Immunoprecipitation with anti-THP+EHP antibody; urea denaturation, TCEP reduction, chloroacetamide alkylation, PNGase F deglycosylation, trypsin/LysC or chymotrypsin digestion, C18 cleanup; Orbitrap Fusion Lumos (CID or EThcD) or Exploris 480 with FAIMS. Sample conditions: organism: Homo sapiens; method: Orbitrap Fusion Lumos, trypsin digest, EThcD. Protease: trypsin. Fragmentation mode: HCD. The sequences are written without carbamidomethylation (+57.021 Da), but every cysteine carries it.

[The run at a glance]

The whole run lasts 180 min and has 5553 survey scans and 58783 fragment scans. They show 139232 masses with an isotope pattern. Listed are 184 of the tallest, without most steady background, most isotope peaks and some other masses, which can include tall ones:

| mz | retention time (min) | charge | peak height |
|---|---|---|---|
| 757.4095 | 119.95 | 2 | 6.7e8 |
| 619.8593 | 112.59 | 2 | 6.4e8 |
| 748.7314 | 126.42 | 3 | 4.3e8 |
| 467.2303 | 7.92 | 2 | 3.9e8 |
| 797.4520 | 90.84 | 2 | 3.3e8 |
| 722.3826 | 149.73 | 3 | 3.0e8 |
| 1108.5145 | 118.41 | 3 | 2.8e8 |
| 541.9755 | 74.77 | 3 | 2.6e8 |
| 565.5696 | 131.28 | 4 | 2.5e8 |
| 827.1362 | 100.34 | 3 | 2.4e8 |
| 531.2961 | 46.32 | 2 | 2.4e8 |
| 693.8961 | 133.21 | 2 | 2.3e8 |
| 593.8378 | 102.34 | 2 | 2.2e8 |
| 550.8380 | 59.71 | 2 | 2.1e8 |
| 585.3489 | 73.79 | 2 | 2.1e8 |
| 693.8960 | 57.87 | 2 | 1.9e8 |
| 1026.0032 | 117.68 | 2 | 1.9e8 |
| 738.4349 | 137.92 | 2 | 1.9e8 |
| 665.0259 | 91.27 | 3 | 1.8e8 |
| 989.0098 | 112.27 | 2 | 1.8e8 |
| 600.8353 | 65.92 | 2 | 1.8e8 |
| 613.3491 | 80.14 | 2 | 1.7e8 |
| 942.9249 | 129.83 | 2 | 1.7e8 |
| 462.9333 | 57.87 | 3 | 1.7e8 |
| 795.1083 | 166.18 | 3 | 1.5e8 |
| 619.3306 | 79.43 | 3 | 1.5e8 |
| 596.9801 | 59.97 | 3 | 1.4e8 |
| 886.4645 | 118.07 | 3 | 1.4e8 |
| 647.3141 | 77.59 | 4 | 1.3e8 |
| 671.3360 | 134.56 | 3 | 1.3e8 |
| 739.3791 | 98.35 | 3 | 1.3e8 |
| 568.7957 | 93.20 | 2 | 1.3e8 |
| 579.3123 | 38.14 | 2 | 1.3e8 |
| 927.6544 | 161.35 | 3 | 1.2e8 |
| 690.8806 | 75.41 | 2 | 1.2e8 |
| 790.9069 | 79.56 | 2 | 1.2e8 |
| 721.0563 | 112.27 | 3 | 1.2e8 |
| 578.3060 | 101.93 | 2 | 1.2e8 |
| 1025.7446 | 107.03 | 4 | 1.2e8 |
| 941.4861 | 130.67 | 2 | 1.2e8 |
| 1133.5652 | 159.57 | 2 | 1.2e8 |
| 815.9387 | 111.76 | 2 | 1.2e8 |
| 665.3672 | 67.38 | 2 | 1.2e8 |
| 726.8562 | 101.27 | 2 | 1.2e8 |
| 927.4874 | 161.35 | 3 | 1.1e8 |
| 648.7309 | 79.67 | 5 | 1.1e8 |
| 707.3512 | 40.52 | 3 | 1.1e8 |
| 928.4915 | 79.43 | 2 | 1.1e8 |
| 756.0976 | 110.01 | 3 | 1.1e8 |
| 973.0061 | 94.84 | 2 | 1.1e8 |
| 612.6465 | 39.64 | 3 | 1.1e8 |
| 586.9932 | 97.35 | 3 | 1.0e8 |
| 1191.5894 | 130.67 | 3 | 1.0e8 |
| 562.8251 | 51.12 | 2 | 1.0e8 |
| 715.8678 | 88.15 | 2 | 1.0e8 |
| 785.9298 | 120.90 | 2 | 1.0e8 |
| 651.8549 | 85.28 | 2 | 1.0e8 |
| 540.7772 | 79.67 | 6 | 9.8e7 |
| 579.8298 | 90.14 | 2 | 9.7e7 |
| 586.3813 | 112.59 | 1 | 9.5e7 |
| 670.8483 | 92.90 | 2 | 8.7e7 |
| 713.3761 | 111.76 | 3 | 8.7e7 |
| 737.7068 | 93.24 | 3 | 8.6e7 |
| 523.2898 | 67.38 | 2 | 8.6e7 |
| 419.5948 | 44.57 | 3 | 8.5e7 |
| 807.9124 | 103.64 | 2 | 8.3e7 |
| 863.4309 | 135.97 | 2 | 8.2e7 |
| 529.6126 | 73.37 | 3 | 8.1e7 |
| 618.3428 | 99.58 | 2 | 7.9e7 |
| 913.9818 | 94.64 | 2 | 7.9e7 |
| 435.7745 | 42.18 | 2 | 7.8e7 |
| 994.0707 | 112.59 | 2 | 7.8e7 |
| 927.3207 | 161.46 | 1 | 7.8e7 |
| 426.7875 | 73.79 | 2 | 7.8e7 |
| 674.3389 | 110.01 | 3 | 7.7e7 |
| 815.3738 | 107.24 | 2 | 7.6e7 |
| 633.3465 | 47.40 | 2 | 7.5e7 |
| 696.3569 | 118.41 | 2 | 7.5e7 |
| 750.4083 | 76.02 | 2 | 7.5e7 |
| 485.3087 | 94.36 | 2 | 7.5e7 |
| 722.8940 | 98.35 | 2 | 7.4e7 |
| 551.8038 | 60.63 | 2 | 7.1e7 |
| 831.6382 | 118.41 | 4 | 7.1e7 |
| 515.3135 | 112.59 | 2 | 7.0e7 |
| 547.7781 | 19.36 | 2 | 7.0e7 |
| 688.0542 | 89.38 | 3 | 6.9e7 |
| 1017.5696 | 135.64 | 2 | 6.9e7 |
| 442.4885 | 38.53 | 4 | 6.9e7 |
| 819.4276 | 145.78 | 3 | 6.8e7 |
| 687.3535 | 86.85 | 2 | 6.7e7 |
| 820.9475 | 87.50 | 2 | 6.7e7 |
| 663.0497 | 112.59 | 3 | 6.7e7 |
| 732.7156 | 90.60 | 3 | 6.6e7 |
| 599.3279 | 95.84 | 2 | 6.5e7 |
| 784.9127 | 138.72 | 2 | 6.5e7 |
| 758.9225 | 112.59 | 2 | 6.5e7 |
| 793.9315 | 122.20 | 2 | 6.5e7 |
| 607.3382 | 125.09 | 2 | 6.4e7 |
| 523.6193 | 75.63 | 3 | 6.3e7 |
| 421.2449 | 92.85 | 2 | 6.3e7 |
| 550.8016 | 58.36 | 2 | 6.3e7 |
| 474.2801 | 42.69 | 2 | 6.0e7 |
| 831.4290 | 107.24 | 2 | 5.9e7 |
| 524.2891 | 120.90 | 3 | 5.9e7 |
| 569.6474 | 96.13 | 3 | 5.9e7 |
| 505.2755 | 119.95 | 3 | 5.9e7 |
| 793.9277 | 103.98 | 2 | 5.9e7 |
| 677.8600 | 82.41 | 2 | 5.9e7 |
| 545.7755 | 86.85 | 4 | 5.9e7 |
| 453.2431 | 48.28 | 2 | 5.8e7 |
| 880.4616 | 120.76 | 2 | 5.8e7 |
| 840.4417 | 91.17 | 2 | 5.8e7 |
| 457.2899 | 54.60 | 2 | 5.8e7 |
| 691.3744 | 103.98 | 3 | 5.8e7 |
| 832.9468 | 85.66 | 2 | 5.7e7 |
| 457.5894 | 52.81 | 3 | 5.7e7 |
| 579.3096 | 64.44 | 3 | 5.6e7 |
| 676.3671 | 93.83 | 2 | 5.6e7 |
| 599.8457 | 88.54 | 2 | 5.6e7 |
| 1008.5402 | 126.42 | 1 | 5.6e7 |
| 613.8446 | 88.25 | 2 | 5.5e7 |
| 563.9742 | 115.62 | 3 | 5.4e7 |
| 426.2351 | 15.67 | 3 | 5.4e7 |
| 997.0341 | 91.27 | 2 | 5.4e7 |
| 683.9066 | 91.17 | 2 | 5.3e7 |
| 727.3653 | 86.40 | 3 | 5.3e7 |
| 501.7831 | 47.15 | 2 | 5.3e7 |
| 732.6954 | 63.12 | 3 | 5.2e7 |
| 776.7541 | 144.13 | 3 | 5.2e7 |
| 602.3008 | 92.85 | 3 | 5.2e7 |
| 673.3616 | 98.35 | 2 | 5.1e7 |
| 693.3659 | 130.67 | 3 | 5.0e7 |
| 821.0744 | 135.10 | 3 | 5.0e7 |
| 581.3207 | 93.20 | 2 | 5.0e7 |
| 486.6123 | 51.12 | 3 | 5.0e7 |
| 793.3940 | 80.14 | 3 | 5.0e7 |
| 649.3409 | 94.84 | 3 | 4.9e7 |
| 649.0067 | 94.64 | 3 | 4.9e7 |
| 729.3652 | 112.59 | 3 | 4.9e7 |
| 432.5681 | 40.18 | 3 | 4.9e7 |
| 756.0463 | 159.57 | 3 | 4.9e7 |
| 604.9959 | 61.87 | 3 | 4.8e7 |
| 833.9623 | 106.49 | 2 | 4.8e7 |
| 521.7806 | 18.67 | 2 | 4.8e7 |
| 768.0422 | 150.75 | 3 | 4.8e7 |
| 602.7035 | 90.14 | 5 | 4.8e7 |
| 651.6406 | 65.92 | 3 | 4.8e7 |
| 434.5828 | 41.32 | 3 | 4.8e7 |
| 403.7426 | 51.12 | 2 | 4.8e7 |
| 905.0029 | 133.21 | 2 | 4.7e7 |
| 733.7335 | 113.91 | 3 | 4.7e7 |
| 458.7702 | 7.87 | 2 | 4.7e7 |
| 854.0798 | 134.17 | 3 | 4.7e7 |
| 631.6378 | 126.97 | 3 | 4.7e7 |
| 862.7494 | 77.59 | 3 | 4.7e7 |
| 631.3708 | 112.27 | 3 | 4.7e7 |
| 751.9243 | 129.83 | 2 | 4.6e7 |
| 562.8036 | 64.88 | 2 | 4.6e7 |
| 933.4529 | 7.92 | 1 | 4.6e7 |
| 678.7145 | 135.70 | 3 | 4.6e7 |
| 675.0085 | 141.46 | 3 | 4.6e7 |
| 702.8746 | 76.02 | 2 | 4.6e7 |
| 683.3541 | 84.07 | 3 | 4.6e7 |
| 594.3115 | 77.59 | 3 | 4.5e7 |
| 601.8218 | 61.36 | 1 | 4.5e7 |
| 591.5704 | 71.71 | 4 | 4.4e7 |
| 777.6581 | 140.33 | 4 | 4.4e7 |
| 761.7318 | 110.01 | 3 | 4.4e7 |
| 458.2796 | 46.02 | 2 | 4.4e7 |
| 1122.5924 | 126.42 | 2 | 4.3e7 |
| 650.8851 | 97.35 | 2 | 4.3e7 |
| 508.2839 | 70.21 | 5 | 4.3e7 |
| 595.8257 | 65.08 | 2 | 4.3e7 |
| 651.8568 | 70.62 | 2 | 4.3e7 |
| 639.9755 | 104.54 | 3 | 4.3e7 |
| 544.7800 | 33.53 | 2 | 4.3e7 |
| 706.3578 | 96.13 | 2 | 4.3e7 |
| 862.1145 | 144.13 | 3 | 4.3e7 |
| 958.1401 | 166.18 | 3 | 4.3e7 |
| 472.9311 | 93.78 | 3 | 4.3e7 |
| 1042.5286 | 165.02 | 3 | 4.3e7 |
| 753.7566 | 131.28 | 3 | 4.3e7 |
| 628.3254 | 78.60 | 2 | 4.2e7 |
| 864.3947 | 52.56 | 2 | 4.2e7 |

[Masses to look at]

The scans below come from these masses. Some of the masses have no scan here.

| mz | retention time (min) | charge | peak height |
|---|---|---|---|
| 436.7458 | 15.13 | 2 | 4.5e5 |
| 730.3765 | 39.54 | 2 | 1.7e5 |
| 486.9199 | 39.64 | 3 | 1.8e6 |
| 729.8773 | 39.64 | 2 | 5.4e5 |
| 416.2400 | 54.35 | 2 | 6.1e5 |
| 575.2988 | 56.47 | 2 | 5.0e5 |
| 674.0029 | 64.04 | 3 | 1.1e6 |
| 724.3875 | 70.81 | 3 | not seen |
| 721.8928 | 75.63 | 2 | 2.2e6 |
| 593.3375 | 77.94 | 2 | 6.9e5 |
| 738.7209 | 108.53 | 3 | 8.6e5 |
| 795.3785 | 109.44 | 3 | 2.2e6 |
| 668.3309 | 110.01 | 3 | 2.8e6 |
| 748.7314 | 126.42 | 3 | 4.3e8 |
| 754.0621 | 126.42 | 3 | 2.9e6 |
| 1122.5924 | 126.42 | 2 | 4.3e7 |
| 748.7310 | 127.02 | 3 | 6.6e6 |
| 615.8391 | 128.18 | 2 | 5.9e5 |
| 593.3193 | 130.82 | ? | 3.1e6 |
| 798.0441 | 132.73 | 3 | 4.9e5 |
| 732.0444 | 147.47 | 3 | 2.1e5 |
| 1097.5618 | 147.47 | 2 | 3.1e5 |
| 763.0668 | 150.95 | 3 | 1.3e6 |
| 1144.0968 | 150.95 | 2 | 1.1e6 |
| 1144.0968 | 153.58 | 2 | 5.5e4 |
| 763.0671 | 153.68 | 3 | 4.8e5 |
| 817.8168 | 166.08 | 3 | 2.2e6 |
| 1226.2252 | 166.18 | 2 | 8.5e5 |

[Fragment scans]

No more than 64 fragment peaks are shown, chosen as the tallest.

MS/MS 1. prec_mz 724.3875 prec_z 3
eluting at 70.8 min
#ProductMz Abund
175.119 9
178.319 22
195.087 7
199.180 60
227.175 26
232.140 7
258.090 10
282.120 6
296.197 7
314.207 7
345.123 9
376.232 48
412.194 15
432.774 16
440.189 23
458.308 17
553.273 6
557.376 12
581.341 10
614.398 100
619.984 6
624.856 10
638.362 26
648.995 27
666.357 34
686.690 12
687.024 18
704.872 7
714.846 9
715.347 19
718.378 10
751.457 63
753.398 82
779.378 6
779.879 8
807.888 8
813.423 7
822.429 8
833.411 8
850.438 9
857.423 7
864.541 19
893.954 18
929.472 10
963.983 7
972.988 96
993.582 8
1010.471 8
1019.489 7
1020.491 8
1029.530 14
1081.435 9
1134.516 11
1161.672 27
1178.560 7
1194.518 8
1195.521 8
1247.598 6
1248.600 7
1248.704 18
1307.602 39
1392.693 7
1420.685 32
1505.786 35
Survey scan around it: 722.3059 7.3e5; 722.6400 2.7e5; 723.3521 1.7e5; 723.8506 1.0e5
Explained peaks:
mz,ion
175.119,y1 +R
232.140,y2 +G
458.308,y4 +LL
557.376,y5 +V
614.398,y6 +G
751.457,y7 +H
376.232,y7^2
864.541,y8 +L
432.774,y8^2
993.582,y9 +E
1161.672,y11 +PA
581.341,y11^2
1248.704,y12 +S
624.856,y12^2
704.872,y13^2 +C
1505.786,y14 +P
753.398,y14^2
850.438,y16^2 +GH
893.954,y17^2 +S
929.472,y18^2 +A
619.984,y18^3
972.988,y19^2 +S
648.995,y19^3
1029.530,y20^2 +L
686.690,y20^3
227.175,b2 +LL
314.207,b3 +S
666.357,b7
1010.471,b10 +PCS
1178.560,b12 +PA
1307.602,b13 +E
1420.685,b14 +L
779.378,b15^2 +H
807.888,b16^2 +G
857.423,b17^2 +V
963.983,y19-H2O^2
296.197,b3-H2O
199.180,a2
638.362,a7
1392.693,a14
718.378,precursor-H2O^3
195.087,GH internal
258.090,PC internal
282.120,SGH internal
345.123,PCS internal
687.024,y20^3+i
779.879,b15^2+i
Sequence: LLSASGHPCSPAELHGVLLGR
Reliability: very high

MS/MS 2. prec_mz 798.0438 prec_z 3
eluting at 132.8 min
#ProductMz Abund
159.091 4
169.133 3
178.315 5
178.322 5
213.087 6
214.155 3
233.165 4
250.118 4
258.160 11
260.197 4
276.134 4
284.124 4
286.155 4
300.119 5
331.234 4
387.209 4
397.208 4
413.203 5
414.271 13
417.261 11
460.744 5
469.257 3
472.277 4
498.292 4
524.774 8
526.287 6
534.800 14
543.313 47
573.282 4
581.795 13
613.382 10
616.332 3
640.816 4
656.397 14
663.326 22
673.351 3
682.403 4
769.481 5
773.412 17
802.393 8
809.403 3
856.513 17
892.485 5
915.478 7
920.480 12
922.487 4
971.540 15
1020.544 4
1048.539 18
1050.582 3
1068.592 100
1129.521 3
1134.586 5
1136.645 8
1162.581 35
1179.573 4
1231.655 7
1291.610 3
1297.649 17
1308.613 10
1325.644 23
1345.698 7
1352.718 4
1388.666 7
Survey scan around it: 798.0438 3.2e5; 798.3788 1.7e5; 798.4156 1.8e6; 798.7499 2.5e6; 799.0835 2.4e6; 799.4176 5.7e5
Explained peaks:
mz,ion
260.197,y2 +LK
472.277,y4 +PD
673.351,y6 +NS
802.393,y7 +E
915.478,y8 +L
1291.610,y11 +DNF
1388.666,y12 +P
Sequence: QGVTSFGYYPDNFLENSPDLK via the M+1 peak
Reliability: high

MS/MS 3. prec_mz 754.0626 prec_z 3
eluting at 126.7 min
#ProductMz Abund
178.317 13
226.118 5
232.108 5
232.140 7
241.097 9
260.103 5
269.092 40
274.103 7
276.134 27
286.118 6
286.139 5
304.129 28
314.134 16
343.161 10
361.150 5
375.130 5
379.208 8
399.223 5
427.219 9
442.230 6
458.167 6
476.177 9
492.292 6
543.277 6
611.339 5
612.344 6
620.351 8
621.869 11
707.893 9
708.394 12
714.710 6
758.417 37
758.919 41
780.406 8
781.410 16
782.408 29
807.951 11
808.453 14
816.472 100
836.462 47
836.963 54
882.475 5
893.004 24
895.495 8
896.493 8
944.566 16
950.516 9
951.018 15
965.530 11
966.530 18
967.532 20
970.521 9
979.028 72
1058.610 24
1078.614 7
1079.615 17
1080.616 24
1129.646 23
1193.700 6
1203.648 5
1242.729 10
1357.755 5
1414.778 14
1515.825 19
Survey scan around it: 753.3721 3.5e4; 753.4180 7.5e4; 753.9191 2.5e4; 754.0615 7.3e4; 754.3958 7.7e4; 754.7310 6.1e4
Explained peaks:
mz,ion
232.140,y2 +GR
379.208,y3 +F
492.292,y4 +L
620.351,y5 +Q
816.472,y7 +PV
944.566,y8 +K
1058.610,y9 +N
1129.646,y10 +A
1242.729,y11 +L
621.869,y11^2
1357.755,y12 +D
1414.778,y13 +G
707.893,y13^2
1515.825,y14 +T
758.417,y14^2
807.951,y15^2 +V
836.462,y16^2 +G
893.004,y17^2 +L
950.516,y18^2 +D
979.028,y19^2 +G
304.129,b2 +TW(+15.99)
361.150,b3 +G
476.177,b4 +D
970.521,y19-NH3^2
286.118,b2-H2O
458.167,b4-H2O
276.134,a2
232.108,W(+15.99)G-CO internal
260.103,W(+15.99)G internal
274.103,TGD internal
286.139,GDL internal
343.161,GDLG internal
375.130,W(+15.99)GD internal
708.394,y13^2+i
758.919,y14^2+i
808.453,y15^2+i
836.963,y16^2+i
951.018,y18^2+i
Sequence: TW(+15.99)GDLGVTGDLANKPVQLFGR
Reliability: moderate

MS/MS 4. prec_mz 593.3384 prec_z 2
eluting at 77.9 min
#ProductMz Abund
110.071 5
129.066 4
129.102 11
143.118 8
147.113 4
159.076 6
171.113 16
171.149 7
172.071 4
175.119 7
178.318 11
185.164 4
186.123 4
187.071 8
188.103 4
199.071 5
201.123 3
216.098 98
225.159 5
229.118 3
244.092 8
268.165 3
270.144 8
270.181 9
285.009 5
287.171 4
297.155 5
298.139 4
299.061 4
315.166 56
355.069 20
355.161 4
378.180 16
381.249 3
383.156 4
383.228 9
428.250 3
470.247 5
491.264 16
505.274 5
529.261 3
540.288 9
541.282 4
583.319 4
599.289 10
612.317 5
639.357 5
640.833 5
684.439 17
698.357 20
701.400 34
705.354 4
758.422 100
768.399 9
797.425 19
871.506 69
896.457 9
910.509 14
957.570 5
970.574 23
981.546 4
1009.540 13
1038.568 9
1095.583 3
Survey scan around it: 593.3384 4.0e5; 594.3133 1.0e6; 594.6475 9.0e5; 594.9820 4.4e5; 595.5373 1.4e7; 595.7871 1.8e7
Explained peaks:
mz,ion
147.113,y1 +K
378.180,y3 +CA
491.264,y4 +L
701.400,y6 +PI
758.422,y7 +G
871.506,y8 +L
970.574,y9 +V
216.098,b2 +TN
315.166,b3 +V
428.250,b4 +L
129.102,y1-H2O
201.123,y2-NH3
199.071,b2-NH3
297.155,b3-H2O
298.139,b3-NH3
188.103,a2
287.171,a3
143.118,LG-CO internal
171.113,LG internal
268.165,LGP internal
270.181,VLG internal
381.249,LGPI internal
Sequence: TNVLGPILCAK
Reliability: very high
Probable co-eluting peptide: GEGVLADTGALVVETGHR, charge 3, m/z 594.31; its peaks: y1 175.119, b2 187.071, b3 244.092, y4 470.247, y5 599.289, y6 698.357, y7 797.425, y8 910.509, y9 981.546, y10 1038.568

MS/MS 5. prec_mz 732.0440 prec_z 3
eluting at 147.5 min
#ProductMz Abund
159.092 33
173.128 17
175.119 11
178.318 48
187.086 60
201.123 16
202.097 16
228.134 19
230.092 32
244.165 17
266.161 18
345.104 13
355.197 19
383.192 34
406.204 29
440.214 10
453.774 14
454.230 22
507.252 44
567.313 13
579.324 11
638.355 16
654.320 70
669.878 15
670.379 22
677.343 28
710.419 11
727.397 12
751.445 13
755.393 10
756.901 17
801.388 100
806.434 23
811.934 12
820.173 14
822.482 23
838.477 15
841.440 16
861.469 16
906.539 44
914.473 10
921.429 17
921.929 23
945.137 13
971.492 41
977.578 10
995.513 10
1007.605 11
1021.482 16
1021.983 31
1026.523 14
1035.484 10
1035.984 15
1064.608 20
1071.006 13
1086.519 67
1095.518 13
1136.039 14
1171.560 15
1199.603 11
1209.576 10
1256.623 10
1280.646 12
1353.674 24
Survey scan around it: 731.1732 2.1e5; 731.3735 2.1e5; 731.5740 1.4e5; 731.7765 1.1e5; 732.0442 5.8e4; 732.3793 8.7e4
Explained peaks:
mz,ion
175.119,y1 +R
406.204,y4 +GSS
507.252,y5 +T
654.320,y6 +F
801.388,y7 +F
914.473,y8 +L
971.492,y9 +G
1086.519,y10 +D
1199.603,y11 +I
1256.623,y12 +G
1353.674,y13 +P
677.343,y13^2
727.397,b8
841.440,b9 +N
995.513,b11 +PG
1280.646,b14 +IDG
383.192,b4-H2O
454.230,b5-H2O
567.313,b6-H2O
638.355,b7-H2O
440.214,PGIDG internal
Sequence: ETGIALAANPGIDGLFFTGSSR
Reliability: very high

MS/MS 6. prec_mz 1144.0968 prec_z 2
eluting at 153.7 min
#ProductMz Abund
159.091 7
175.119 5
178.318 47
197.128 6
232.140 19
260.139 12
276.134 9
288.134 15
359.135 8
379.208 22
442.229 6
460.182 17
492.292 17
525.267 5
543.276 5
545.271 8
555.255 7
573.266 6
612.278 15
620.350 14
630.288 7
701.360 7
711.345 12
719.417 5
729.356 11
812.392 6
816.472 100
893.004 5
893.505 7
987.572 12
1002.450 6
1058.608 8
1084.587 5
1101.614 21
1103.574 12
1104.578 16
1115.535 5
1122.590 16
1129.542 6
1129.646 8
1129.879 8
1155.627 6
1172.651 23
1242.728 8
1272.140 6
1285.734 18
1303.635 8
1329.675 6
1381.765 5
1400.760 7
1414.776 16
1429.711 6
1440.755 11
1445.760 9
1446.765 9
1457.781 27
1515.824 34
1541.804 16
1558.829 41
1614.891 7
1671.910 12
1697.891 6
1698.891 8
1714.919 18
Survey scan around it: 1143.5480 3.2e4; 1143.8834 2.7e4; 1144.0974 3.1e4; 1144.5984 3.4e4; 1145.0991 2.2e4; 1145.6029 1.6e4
Explained peaks:
mz,ion
175.119,y1 +R
232.140,y2 +G
379.208,y3 +F
492.292,y4 +L
620.350,y5 +Q
719.417,y6 +V
816.472,y7 +P
987.572,y8 +K(+43.01)
1101.614,y9 +N
1172.651,y10 +A
1285.734,y11 +L
1400.760,y12 +D
1457.781,y13 +G
1558.829,y14 +T
1714.919,y16 +GV
288.134,b2 +TW
460.182,b4 +GD
573.266,b5 +L
630.288,b6 +G
729.356,b7 +V
1002.450,b10 +TGD
1115.535,b11 +L
1084.587,y9-NH3
1155.627,y10-NH3
1440.755,y13-NH3
1541.804,y14-NH3
1697.891,y16-NH3
555.255,b5-H2O
612.278,b6-H2O
711.345,b7-H2O
812.392,b8-H2O
260.139,a2
545.271,a5
701.360,a7
197.128,PV internal
359.135,WGD internal
159.091,imm(W)
1698.891,y16-NH3+i
Sequence: TWGDLGVTGDLANK(+43.01)PVQLFGR
Reliability: high

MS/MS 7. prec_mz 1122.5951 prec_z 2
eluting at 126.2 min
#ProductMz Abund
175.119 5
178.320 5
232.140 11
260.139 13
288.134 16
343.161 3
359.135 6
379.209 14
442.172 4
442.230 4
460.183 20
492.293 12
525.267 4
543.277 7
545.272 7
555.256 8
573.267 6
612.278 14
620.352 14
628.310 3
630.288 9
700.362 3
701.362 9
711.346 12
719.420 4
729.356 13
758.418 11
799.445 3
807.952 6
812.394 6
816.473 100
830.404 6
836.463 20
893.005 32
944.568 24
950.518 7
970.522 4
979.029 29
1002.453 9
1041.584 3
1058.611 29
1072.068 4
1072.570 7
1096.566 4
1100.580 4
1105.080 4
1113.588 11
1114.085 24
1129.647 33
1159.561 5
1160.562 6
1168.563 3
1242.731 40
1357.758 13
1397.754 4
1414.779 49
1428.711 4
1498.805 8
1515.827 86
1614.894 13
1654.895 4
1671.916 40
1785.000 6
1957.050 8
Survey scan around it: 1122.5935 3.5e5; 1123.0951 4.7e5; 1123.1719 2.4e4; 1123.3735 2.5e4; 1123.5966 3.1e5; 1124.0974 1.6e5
Compared with scan 6, the neutral mass is about 43.00 Da lighter. Shared peaks include that scan's b10, y1, y2, y3, y4, y5, y6 and y7. Shifted by that mass: that scan's y8 to 944.568, y9 to 1058.611, y10 to 1129.647, y11 to 1242.731, y12 to 1357.758.
Explained peaks:
mz,ion
175.119,y1 +R
232.140,y2 +G
379.209,y3 +F
492.293,y4 +L
620.352,y5 +Q
719.420,y6 +V
816.473,y7 +P
944.568,y8 +K
1058.611,y9 +N
1129.647,y10 +A
1242.731,y11 +L
1357.758,y12 +D
1414.779,y13 +G
1515.827,y14 +T
758.418,y14^2
1614.894,y15 +V
807.952,y15^2
1671.916,y16 +G
836.463,y16^2
1785.000,y17 +L
893.005,y17^2
950.518,y18^2 +D
1957.050,y19 +G
979.029,y19^2
1072.068,y20^2 +W
288.134,b2 +TW
460.183,b4 +GD
573.267,b5 +L
630.288,b6 +G
729.356,b7 +V
830.404,b8 +T
1002.453,b10 +GD
1428.711,b14
799.445,y7-NH3
1041.584,y9-NH3
1397.754,y13-NH3
1498.805,y14-NH3
1654.895,y16-NH3
970.522,y19-NH3^2
442.172,b4-H2O
555.256,b5-H2O
612.278,b6-H2O
711.346,b7-H2O
812.394,b8-H2O
1168.563,b12-H2O
260.139,a2
545.272,a5
701.362,a7
1113.588,precursor-H2O^2
1114.085,precursor-NH3^2
343.161,GDLG internal
359.135,WGD internal
1072.570,y20^2+i
Sequence: TWGDLGVTGDLANKPVQLFGR
Reliability: very high

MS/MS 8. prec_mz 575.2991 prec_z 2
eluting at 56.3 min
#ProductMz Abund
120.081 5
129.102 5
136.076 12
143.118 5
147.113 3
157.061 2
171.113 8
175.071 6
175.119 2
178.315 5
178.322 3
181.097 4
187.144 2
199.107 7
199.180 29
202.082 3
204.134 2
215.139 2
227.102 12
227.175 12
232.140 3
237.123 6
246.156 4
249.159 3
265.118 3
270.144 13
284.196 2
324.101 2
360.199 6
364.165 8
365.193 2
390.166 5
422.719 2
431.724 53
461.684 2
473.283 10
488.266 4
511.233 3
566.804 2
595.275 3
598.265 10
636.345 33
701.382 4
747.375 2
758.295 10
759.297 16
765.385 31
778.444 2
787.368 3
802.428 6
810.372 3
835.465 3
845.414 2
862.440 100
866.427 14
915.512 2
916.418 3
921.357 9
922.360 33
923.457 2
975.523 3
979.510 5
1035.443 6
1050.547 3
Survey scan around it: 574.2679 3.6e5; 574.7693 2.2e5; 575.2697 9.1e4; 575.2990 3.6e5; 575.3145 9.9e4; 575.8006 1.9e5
Explained peaks:
mz,ion
175.119,y1 +R
232.140,y2 +G
360.199,y3 +Q
473.283,y4 +L
636.345,y5 +Y
765.385,y6 +E
862.440,y7 +P
431.724,y7^2
975.523,y8 +L
488.266,y8^2
175.071,b2 +SS
747.375,y6-H2O
845.414,y7-NH3
422.719,y7-H2O^2
157.061,b2-H2O
270.144,b3-H2O
199.107,PE-CO internal
227.102,PE internal
390.166,PEY internal
136.076,imm(Y)
Sequence: SSLPEYLQGR
Reliability: very high
Probable co-eluting peptide: LLYCSFCGK, charge 2, m/z 574.27; its peaks: y1 147.113, y2 204.134, b2 227.175, y3 364.165, y4 511.233, y5 598.265, y6 758.295, y7 921.357

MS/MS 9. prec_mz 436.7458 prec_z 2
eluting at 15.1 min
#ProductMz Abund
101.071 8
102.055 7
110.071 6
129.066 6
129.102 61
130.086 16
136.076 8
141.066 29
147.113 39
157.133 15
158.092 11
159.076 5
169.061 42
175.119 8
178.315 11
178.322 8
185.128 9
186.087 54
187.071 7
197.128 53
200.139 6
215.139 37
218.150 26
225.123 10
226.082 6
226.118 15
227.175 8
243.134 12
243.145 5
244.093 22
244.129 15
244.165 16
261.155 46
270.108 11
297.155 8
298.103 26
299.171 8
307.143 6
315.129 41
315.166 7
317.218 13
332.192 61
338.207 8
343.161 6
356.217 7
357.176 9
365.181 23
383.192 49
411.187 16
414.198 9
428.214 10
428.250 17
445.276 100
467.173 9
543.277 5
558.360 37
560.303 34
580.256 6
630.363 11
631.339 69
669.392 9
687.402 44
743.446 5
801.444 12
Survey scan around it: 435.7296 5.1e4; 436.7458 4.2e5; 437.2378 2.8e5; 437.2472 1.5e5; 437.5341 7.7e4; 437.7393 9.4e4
Explained peaks:
mz,ion
147.113,y1 +K
261.155,y2 +N
332.192,y3 +A
445.276,y4 +L
558.360,y5 +L
687.402,y6 +E
801.444,y7 +N
186.087,b2 +AN
315.129,b3 +E
428.214,b4 +L
129.102,y1-H2O
130.086,y1-NH3
243.145,y2-H2O
244.129,y2-NH3
315.166,y3-NH3
428.250,y4-NH3
669.392,y6-H2O
169.061,b2-NH3
298.103,b3-NH3
411.187,b4-NH3
158.092,a2
157.133,LA-CO internal
185.128,LA internal
215.139,EL-CO internal
225.123,EL-H2O internal
226.082,NE-H2O internal
227.175,LL internal
243.134,EL internal
244.093,NE internal
299.171,LAN internal
338.207,ELL-H2O internal
356.217,ELL internal
357.176,NEL internal
102.055,imm(E)
Sequence: ANELLANK
Reliability: very high

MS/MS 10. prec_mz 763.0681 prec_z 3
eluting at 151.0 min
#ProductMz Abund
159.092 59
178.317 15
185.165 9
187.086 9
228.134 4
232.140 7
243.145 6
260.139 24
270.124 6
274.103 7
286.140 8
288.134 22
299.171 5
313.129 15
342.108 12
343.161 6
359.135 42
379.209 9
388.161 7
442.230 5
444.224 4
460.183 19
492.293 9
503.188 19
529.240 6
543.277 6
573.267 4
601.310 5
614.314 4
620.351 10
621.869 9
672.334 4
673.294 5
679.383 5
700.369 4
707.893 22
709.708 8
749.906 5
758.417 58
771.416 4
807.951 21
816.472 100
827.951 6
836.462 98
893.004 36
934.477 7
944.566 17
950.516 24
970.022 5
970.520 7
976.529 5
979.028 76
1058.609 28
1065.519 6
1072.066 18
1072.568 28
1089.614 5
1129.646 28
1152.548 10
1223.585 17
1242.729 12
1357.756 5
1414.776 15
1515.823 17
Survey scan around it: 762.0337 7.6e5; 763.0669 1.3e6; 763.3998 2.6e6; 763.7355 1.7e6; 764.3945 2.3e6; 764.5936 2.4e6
Same neutral mass as scan 6, at another charge, but 3 min earlier. A modification may sit on another residue here, which would move the fragments between the two sites. Shared peaks include that scan's y2, y3, y4, y5 and y7.
Explained peaks:
mz,ion
232.140,y2 +GR
379.209,y3 +F
492.293,y4 +L
620.351,y5 +Q
816.472,y7 +PV
944.566,y8 +K
1058.609,y9 +N
1129.646,y10 +A
1242.729,y11 +L
621.869,y11^2
1357.756,y12 +D
679.383,y12^2
1414.776,y13 +G
707.893,y13^2
1515.823,y14 +T
758.417,y14^2
807.951,y15^2 +V
836.462,y16^2 +G
893.004,y17^2 +L
950.516,y18^2 +D
979.028,y19^2 +G
1072.066,y20^2 +W
388.161,b3 +(+43.01)-TWG
503.188,b4 +D
673.294,b6 +LG
749.906,y14-NH3^2
827.951,y16-NH3^2
970.022,y19-H2O^2
970.520,y19-NH3^2
313.129,b2-H2O
228.134,VQ internal
243.145,NK internal
274.103,TGD internal
286.140,GDL internal
299.171,LAN internal
343.161,GDLG internal
359.135,WGD internal
159.092,imm(W)
1072.568,y20^2+i
Sequence: (+43.01)-TWGDLGVTGDLANKPVQLFGR
Reliability: high

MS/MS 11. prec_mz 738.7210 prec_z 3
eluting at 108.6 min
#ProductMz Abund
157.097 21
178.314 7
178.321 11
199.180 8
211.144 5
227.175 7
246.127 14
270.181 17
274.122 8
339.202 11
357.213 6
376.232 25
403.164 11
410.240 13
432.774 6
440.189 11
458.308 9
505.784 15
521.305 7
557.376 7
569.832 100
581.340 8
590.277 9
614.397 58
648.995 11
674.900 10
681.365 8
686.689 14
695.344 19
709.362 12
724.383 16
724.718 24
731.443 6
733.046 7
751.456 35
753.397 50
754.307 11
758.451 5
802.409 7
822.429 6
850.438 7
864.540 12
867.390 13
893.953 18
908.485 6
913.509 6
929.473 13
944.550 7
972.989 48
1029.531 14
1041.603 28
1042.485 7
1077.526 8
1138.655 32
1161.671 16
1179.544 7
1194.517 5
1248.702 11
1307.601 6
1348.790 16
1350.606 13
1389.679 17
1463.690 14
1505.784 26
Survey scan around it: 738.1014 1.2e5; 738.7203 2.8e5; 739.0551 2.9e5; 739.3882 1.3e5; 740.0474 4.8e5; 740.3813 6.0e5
Against scan 1, this peptide measures about 43.00 Da heavier. Recurring here: that scan's y14^2, y16^2, y17^2, y18^2, y19^2, y19^3, y20^2 and y20^3. Shifted by that mass: scan 1's b2 to 270.181, b3 to 357.213, b7 to 709.362, b13 to 1350.606, b14 to 1463.690.
Explained peaks:
mz,ion
458.308,y4
557.376,y5 +V
614.397,y6 +G
751.456,y7 +H
376.232,y7^2
864.540,y8 +L
432.774,y8^2
1161.671,y11 +PAE
581.340,y11^2
1248.702,y12 +S
1505.784,y14 +PC
753.397,y14^2
850.438,y16^2 +GH
893.953,y17^2 +S
929.473,y18^2 +A
972.989,y19^2 +S
648.995,y19^3
1029.531,y20^2 +L
686.689,y20^3
157.097,b1 +(+43.01)-L
270.181,b2 +L
357.213,b3 +S
709.362,b7
1350.606,b13
1463.690,b14 +L
339.202,b3-H2O
410.240,b4-H2O
681.365,a7
733.046,precursor-NH3^3
199.180,LL-CO internal
227.175,LL internal
Sequence: (+43.01)-LLSASGHPCSPAELHGVLLGR
Reliability: high

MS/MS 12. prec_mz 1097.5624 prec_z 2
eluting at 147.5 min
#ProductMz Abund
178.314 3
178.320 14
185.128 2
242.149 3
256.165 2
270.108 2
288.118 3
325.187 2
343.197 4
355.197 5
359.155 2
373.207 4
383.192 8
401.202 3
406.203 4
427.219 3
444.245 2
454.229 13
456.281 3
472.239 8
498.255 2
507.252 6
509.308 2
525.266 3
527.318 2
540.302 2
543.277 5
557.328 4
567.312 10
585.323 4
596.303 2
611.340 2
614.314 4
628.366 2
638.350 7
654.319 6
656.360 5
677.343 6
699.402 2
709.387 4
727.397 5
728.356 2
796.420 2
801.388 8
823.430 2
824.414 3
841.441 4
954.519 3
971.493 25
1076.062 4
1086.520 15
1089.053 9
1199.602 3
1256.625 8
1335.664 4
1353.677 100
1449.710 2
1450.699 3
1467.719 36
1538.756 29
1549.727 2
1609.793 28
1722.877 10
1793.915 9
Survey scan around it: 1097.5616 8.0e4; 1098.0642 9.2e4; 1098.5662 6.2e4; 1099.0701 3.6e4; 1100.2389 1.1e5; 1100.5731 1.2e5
The same neutral mass as scan 5, at another charge and at about the same time. Shared peaks include that scan's y6, y7, y9, y10, y11, y12, y13 and y13^2.
Explained peaks:
mz,ion
406.203,y4
507.252,y5 +T
654.319,y6 +F
801.388,y7 +F
971.493,y9 +GL
1086.520,y10 +D
1199.602,y11 +I
1256.625,y12 +G
1353.677,y13 +P
677.343,y13^2
1467.719,y14 +N
1538.756,y15 +A
1609.793,y16 +A
1722.877,y17 +L
1793.915,y18 +A
288.118,b3 +ETG
401.202,b4 +I
472.239,b5 +A
585.323,b6 +L
656.360,b7 +A
727.397,b8 +A
841.441,b9 +N
1335.664,y13-H2O
1449.710,y14-H2O
1450.699,y14-NH3
270.108,b3-H2O
383.192,b4-H2O
454.229,b5-H2O
567.312,b6-H2O
638.350,b7-H2O
709.387,b8-H2O
823.430,b9-H2O
824.414,b9-NH3
373.207,a4
444.245,a5
557.328,a6
628.366,a7
699.402,a8
1089.053,precursor-NH3^2
185.128,IA internal
242.149,GIA internal
256.165,ALA internal
343.197,TGIA internal
Sequence: ETGIALAANPGIDGLFFTGSSR
Reliability: very high

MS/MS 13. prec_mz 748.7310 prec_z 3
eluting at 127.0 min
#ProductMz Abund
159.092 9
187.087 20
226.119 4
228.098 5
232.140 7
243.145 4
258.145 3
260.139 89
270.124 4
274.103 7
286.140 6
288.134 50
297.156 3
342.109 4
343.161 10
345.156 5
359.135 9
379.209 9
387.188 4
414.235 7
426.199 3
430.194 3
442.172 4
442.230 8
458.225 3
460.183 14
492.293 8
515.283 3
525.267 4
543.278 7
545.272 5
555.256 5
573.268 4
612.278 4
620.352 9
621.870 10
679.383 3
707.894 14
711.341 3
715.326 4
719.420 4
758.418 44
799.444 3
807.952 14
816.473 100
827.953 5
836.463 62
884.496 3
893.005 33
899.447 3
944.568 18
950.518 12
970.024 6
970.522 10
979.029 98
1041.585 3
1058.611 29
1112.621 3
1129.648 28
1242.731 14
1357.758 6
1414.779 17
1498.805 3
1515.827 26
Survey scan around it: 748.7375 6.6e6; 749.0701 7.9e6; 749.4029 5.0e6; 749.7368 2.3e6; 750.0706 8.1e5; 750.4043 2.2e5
The same neutral mass as scan 7, at another charge. The peaks in common include scan 7's y13, y14, y14^2, y15^2, y16^2, y17^2, y18^2 and y19^2.
Explained peaks:
mz,ion
232.140,y2 +GR
379.209,y3 +F
492.293,y4 +L
620.352,y5 +Q
719.420,y6 +V
816.473,y7 +P
944.568,y8 +K
1058.611,y9 +N
1129.648,y10 +A
1242.731,y11 +L
621.870,y11^2
1357.758,y12 +D
679.383,y12^2
1414.779,y13 +G
707.894,y13^2
1515.827,y14 +T
758.418,y14^2
807.952,y15^2 +V
836.463,y16^2 +G
893.005,y17^2 +L
950.518,y18^2 +D
979.029,y19^2 +G
288.134,b2 +TW
345.156,b3 +G
460.183,b4 +D
573.268,b5 +L
799.444,y7-NH3
1041.585,y9-NH3
1112.621,y10-NH3
1498.805,y14-NH3
827.953,y16-NH3^2
884.496,y17-NH3^2
970.024,y19-H2O^2
970.522,y19-NH3^2
270.124,b2-H2O
442.172,b4-H2O
555.256,b5-H2O
612.278,b6-H2O
711.341,b7-H2O
260.139,a2
545.272,a5
243.145,NK internal
258.145,GVT internal
274.103,TGD internal
286.140,GDL internal
343.161,GDLG internal
359.135,WGD internal
387.188,TGDL internal
159.092,imm(W)
Sequence: TWGDLGVTGDLANKPVQLFGR
Reliability: very high

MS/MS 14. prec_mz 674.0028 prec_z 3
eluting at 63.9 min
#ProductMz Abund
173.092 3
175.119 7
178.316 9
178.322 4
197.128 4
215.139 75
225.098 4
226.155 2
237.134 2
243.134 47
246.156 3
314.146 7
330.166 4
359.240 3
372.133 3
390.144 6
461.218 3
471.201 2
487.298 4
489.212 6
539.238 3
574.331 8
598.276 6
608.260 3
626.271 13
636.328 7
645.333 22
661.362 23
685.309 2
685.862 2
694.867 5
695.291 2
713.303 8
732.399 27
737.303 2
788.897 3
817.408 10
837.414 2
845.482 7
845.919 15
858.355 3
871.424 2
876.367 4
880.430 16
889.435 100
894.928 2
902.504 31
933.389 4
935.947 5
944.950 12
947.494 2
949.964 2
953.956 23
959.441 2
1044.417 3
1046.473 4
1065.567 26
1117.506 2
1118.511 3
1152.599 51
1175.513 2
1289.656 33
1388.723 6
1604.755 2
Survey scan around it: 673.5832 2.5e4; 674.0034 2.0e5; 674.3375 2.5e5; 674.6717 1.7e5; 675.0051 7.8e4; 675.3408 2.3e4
Explained peaks:
mz,ion
175.119,y1 +R
246.156,y2 +A
359.240,y3 +L
487.298,y4 +Q
574.331,y5 +S
661.362,y6 +S
732.399,y7 +A
845.482,y8 +L
902.504,y9 +G
1065.567,y10 +Y
1152.599,y11 +S
1289.656,y12 +H
645.333,y12^2
1388.723,y13 +V
694.867,y13^2
788.897,y15^2 +GM
817.408,y16^2 +G
845.919,y17^2 +G
889.435,y18^2 +S
953.956,y19^2 +E
243.134,b2 +LE
330.166,b3 +S
1175.513,b12
636.328,y12-H2O^2
685.862,y13-H2O^2
837.414,y17-NH3^2
880.430,y18-H2O^2
944.950,y19-H2O^2
215.139,a2
225.098,HS internal
237.134,VH internal
Sequence: LESGGGMVHSYGLASSQLAR
Reliability: very high

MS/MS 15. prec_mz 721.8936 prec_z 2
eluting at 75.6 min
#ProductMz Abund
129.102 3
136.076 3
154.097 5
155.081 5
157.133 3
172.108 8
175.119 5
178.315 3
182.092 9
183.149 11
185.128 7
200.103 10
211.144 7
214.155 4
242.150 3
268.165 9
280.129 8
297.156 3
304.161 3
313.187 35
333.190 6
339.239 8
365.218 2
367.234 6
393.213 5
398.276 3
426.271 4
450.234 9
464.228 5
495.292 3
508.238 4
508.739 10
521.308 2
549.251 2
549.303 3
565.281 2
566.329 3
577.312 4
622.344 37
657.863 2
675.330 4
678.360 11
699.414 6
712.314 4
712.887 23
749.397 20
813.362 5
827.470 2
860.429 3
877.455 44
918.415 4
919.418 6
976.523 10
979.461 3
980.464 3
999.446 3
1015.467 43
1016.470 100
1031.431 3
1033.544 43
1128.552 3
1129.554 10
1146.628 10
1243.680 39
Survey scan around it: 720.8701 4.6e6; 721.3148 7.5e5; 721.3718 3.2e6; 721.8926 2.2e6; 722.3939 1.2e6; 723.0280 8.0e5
Explained peaks:
mz,ion
175.119,y1 +R
333.190,y3 +SA
464.228,y4 +M
577.312,y5 +L
678.360,y6 +T
749.397,y7 +A
877.455,y8 +Q
976.523,y9 +V
1033.544,y10 +G
1146.628,y11 +L
1243.680,y12 +P
622.344,y12^2
657.863,y13^2 +A
200.103,b2 +QA
297.156,b3 +P
566.329,b6 +LGV
860.429,y8-NH3
182.092,b2-H2O
280.129,b3-NH3
393.213,b4-NH3
450.234,b5-NH3
549.303,b6-NH3
172.108,a2
712.887,precursor-H2O^2
183.149,PL-CO internal
211.144,PL internal
268.165,PLG internal
367.234,PLGV internal
495.292,PLGVQ internal
Sequence: QAPLGVQATLMSAR
Reliability: very high

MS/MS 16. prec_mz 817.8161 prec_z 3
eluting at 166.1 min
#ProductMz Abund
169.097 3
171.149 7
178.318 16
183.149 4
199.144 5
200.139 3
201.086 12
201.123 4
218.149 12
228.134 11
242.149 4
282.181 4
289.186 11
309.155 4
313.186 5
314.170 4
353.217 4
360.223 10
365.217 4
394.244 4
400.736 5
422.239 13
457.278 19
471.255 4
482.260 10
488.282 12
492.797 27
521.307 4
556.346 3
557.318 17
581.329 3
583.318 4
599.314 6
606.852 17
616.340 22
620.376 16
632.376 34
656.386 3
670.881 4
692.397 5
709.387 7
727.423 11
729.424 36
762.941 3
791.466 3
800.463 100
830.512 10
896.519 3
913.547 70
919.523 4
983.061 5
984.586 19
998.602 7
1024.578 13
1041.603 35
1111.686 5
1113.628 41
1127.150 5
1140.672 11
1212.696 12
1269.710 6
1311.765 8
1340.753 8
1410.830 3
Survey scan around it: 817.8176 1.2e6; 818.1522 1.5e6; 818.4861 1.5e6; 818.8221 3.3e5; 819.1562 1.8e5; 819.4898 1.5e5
Explained peaks:
mz,ion
218.149,y2 +AK
289.186,y3 +A
360.223,y4 +A
488.282,y5 +Q
616.340,y6 +Q
729.424,y7 +L
365.217,y7^2
800.463,y8 +A
400.736,y8^2
913.547,y9 +L
457.278,y9^2
1041.603,y10 +Q
521.307,y10^2
1140.672,y11 +V
1269.710,y12 +E
1340.753,y13 +A
670.881,y13^2
727.423,y14^2 +L
762.941,y15^2 +A
1127.150,y22^2
199.144,b2 +VV
620.376,b6
830.512,b8 +PI
998.602,b10 +PA
1111.686,b11 +L
1311.765,b13 +AE
1410.830,b14 +V
200.139,y2-H2O
201.123,y2-NH3
471.255,y5-NH3
599.314,y6-NH3
896.519,y9-NH3
1024.578,y10-NH3
171.149,a2
169.097,PA internal
201.086,AE internal
228.134,NI internal
242.149,QL internal
282.181,IPA internal
309.155,PPN internal
313.186,QLA internal
314.170,LAE internal
353.217,PALA internal
422.239,PPNI internal
482.260,PALAE internal
581.329,PALAEV internal
632.376,PPNIPI internal
Sequence: VVPPNIPIPALAEVQLALQQAAAK
Reliability: very high

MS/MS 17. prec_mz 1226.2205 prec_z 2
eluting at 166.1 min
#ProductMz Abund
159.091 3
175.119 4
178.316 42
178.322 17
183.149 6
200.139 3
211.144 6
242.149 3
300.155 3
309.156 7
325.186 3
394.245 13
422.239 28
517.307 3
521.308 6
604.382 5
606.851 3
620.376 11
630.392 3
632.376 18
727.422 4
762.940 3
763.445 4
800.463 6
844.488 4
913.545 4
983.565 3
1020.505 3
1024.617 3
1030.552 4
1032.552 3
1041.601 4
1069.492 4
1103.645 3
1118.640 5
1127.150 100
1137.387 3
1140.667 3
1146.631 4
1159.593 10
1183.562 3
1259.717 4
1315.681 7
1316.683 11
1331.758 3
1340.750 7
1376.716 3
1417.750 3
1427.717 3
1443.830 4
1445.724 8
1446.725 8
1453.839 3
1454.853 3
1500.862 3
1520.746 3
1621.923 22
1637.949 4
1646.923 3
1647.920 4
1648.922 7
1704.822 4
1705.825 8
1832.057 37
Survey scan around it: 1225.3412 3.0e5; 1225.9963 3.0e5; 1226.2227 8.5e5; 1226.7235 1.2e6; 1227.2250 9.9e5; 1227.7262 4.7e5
The same neutral mass as scan 16, in a different charge state and at about the same time. Shared peaks include that scan's y8, y9, y10, y11, y13, y14^2, y15^2 and y22^2.
Explained peaks:
mz,ion
800.463,y8
913.545,y9 +L
1041.601,y10 +Q
1140.667,y11 +V
1340.750,y13 +AE
1453.839,y14 +L
727.422,y14^2
762.940,y15^2 +A
1621.923,y16 +P
1832.057,y18 +PI
1127.150,y22^2
620.376,b6
200.139,y2-H2O
1118.640,y22-NH3^2
300.155,AEV internal
309.156,PPN internal
325.186,PNI internal
422.239,PPNI internal
632.376,PPNIPI internal
763.445,y15^2+i
1454.853,y14+i
Sequence: VVPPNIPIPALAEVQLALQQAAAK
Reliability: high

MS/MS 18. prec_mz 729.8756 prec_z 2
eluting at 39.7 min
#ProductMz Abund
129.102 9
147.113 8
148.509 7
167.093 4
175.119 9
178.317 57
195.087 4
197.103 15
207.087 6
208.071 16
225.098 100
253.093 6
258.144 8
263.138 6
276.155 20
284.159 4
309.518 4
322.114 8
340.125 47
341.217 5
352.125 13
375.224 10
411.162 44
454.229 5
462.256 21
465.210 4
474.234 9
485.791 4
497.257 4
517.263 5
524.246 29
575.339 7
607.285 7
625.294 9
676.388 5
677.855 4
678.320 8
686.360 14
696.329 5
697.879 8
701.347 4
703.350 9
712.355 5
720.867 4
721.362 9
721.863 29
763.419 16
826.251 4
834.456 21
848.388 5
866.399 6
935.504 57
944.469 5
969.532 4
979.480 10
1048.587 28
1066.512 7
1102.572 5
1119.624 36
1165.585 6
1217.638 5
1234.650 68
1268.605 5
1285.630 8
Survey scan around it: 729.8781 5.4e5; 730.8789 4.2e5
Explained peaks:
mz,ion
147.113,y1 +K
276.155,y2 +E
375.224,y3 +V
462.256,y4 +S
575.339,y5 +L
676.388,y6 +T
763.419,y7 +S
834.456,y8 +A
935.504,y9 +T
1048.587,y10 +L
1119.624,y11 +A
1234.650,y12 +D
686.360,y13^2 +H
225.098,b2 +SH
340.125,b3 +D
411.162,b4 +A
524.246,b5 +L
625.294,b6 +T
696.329,b7 +A
129.102,y1-H2O
258.144,y2-H2O
207.087,b2-H2O
322.114,b3-H2O
607.285,b6-H2O
678.320,b7-H2O
866.399,b9-H2O
979.480,b10-H2O
1066.512,b11-H2O
1165.585,b12-H2O
197.103,a2
720.867,precursor-H2O^2
721.362,precursor-NH3^2
253.093,HD internal
Sequence: SHDALTASTLSVEK
Reliability: very high

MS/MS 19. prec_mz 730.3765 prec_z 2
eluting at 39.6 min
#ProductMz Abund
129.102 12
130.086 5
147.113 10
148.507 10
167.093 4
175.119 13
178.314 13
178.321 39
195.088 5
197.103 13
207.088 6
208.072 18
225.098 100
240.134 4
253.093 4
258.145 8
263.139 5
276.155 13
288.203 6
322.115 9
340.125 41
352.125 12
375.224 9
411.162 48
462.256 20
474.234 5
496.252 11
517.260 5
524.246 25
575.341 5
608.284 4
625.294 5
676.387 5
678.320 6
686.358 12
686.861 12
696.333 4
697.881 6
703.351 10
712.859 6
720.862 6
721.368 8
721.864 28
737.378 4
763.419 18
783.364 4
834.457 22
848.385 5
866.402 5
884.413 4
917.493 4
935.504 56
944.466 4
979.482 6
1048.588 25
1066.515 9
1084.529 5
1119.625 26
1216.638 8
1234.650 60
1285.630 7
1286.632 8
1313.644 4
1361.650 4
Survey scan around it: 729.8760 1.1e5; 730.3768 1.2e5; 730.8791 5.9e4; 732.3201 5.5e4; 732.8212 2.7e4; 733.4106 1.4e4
Explained peaks:
mz,ion
147.113,y1 +K
276.155,y2 +E
375.224,y3 +V
462.256,y4 +S
575.341,y5 +L
676.387,y6 +T
763.419,y7 +S
834.457,y8 +A
935.504,y9 +T
1048.588,y10 +L
1119.625,y11 +A
1234.650,y12 +D
686.358,y13^2 +H
225.098,b2 +SH
340.125,b3 +D
411.162,b4 +A
524.246,b5 +L
625.294,b6 +T
696.333,b7 +A
783.364,b8 +S
884.413,b9 +T
1084.529,b11 +LS
129.102,y1-H2O
130.086,y1-NH3
258.145,y2-H2O
917.493,y9-H2O
1216.638,y12-H2O
207.088,b2-H2O
322.115,b3-H2O
678.320,b7-H2O
866.402,b9-H2O
979.482,b10-H2O
1066.515,b11-H2O
197.103,a2
496.252,a5
721.368,precursor-NH3^2
253.093,HD internal
686.861,y13^2+i
721.864,precursor-NH3^2+i
Sequence: SHDALTASTLSVEK via the M+1 peak
Reliability: very high

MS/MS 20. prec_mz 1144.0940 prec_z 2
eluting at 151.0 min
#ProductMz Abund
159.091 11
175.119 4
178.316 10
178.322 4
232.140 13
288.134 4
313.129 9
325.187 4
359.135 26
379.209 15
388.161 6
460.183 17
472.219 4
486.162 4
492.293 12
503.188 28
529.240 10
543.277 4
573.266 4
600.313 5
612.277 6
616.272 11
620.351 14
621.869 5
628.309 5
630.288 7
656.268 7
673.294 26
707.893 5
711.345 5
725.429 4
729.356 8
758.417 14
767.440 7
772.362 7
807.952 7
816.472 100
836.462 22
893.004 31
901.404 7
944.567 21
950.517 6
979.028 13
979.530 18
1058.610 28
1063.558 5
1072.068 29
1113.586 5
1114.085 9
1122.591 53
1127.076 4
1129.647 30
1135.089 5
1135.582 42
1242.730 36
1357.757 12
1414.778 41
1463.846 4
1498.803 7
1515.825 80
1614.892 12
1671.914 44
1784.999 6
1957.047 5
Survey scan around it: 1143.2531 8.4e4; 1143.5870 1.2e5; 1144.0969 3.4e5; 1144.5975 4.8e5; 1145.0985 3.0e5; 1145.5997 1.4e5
The same precursor as scan 6, but 3 min earlier. A modification may sit on another residue here, which would move the fragments between the two sites. Recurring here: that scan's y1, y2, y3, y4, y5 and y7.
Explained peaks:
mz,ion
175.119,y1 +R
232.140,y2 +G
379.209,y3 +F
492.293,y4 +L
620.351,y5 +Q
816.472,y7 +PV
944.567,y8 +K
1058.610,y9 +N
1129.647,y10 +A
1242.730,y11 +L
621.869,y11^2
1357.757,y12 +D
1414.778,y13 +G
707.893,y13^2
1515.825,y14 +T
758.417,y14^2
1614.892,y15 +V
807.952,y15^2
1671.914,y16 +G
836.462,y16^2
1784.999,y17 +L
893.004,y17^2
950.517,y18^2 +D
1957.047,y19 +G
979.028,y19^2
1072.068,y20^2 +W
388.161,b3 +(+43.01)-TWG
503.188,b4 +D
616.272,b5 +L
673.294,b6 +G
772.362,b7 +V
1498.803,y14-NH3
1063.558,y20-NH3^2
313.129,b2-H2O
1135.089,precursor-H2O^2
1135.582,precursor-NH3^2
325.187,PVQ internal
359.135,WGD internal
472.219,WGDL internal
159.091,imm(W)
979.530,y19^2+i
Sequence: (+43.01)-TWGDLGVTGDLANKPVQLFGR
Reliability: moderate

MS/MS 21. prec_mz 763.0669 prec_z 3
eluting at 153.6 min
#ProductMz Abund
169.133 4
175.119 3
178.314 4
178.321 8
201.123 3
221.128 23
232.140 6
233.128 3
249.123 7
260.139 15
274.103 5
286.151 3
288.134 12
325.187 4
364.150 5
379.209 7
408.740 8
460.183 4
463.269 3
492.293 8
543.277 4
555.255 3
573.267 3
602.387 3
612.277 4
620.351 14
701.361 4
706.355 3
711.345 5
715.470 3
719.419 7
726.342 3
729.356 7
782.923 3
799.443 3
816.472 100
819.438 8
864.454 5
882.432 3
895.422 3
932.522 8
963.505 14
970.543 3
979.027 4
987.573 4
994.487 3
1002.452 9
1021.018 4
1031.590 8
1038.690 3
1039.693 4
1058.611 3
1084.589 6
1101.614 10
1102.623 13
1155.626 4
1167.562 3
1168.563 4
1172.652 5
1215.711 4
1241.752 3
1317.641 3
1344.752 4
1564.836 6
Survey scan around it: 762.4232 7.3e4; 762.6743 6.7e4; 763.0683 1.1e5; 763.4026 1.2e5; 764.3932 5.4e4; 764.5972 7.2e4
Same neutral mass as scan 6, in a different charge state and at about the same time. Shared peaks include scan 6's y3, y4, y5, y6, y7, y8, y9 and y10.
Explained peaks:
mz,ion
175.119,y1 +R
232.140,y2 +G
379.209,y3 +F
492.293,y4 +L
620.351,y5 +Q
719.419,y6 +V
816.472,y7 +P
408.740,y7^2
987.573,y8 +K(+43.01)
1101.614,y9 +N
1172.652,y10 +A
288.134,b2 +TW
460.183,b4 +GD
573.267,b5 +L
729.356,b7 +GV
1002.452,b10 +TGD
799.443,y7-NH3
970.543,y8-NH3
1084.589,y9-NH3
1155.626,y10-NH3
963.505,y18-NH3^2
555.255,b5-H2O
612.277,b6-H2O
711.345,b7-H2O
1168.563,b12-H2O
260.139,a2
701.361,a7
201.123,VT internal
274.103,TGD internal
286.151,NK(+43.01) internal
325.187,PVQ internal
1102.623,y9+i
Sequence: TWGDLGVTGDLANK(+43.01)PVQLFGR
Reliability: high

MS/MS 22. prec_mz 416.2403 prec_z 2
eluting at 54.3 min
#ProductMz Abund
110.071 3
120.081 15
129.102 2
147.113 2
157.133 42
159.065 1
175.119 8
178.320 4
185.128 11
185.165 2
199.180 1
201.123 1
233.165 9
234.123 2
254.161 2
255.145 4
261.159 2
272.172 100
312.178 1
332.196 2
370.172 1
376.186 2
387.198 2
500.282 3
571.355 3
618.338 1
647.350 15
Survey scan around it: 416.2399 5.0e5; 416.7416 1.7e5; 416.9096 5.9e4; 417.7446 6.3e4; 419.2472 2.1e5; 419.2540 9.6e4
Explained peaks:
mz,ion
175.119,y1 +R
272.172,y2 +P
387.198,y3 +D
500.282,y4 +I
647.350,y5 +F
185.128,b2 +AI
332.196,b3 +F
254.161,y2-H2O
255.145,y2-NH3
370.172,y3-NH3
157.133,a2
233.165,IF-CO internal
261.159,IF internal
376.186,FID internal
120.081,imm(F)
Sequence: AIFIDPR
Reliability: high

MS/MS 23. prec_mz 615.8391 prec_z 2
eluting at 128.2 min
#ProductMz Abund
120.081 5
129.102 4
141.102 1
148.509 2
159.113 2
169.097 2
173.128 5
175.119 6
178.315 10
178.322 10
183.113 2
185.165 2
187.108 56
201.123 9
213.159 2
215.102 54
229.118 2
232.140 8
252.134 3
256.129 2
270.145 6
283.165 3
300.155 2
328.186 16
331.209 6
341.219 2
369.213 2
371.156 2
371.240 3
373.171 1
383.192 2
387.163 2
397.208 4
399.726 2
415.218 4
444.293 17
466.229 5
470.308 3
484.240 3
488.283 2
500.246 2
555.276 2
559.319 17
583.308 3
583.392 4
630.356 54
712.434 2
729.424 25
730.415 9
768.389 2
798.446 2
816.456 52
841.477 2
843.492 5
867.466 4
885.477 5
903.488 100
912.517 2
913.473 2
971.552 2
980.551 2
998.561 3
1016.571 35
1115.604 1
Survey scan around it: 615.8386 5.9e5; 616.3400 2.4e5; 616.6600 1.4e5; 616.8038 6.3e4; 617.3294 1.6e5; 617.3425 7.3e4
Explained peaks:
mz,ion
175.119,y1 +R
232.140,y2 +G
331.209,y3 +V
444.293,y4 +I
559.319,y5 +D
630.356,y6 +A
729.424,y7 +V
816.456,y8 +S
903.488,y9 +S
1016.571,y10 +L
215.102,b2 +DV
328.186,b3 +L
415.218,b4 +S
798.446,y8-H2O
399.726,y8-H2O^2
885.477,y9-H2O
998.561,y10-H2O
397.208,b4-H2O
484.240,b5-H2O
583.308,b6-H2O
187.108,a2
173.128,LS-CO internal
183.113,LS-H2O internal
185.165,VL-CO internal
201.123,LS internal
213.159,VL internal
229.118,DI internal
300.155,ADI internal
373.171,SVAD internal
Sequence: DVLSSVADIVGR
Reliability: very high

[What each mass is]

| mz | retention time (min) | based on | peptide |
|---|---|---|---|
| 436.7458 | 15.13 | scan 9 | ANELLANK |
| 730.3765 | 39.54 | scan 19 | SHDALTASTLSVEK via the M+1 peak |
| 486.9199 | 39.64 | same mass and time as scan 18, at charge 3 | SHDALTASTLSVEK |
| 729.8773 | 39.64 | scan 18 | SHDALTASTLSVEK |
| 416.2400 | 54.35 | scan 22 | AIFIDPR |
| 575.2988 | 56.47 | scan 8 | SSLPEYLQGR |
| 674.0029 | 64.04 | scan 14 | LESGGGMVHSYGLASSQLAR |
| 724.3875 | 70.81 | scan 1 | LLSASGHPCSPAELHGVLLGR |
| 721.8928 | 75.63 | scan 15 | QAPLGVQATLMSAR |
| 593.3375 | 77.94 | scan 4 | TNVLGPILCAK |
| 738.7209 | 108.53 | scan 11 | (+43.01)-LLSASGHPCSPAELHGVLLGR |
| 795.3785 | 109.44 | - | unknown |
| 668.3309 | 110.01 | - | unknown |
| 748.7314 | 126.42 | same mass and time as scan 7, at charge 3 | TWGDLGVTGDLANKPVQLFGR |
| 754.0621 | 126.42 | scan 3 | TW(+15.99)GDLGVTGDLANKPVQLFGR (uncertain) |
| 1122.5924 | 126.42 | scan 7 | TWGDLGVTGDLANKPVQLFGR |
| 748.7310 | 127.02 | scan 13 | TWGDLGVTGDLANKPVQLFGR |
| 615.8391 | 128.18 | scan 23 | DVLSSVADIVGR |
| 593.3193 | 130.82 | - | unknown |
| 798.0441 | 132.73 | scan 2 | QGVTSFGYYPDNFLENSPDLK via the M+1 peak |
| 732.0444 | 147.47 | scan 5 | ETGIALAANPGIDGLFFTGSSR |
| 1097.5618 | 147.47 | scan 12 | ETGIALAANPGIDGLFFTGSSR |
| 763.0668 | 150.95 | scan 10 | (+43.01)-TWGDLGVTGDLANKPVQLFGR |
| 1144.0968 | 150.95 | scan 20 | (+43.01)-TWGDLGVTGDLANKPVQLFGR (uncertain) |
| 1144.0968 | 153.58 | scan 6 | TWGDLGVTGDLANK(+43.01)PVQLFGR |
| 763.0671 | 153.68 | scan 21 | TWGDLGVTGDLANK(+43.01)PVQLFGR |
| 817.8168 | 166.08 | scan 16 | VVPPNIPIPALAEVQLALQQAAAK |
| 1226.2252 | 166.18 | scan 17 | VVPPNIPIPALAEVQLALQQAAAK |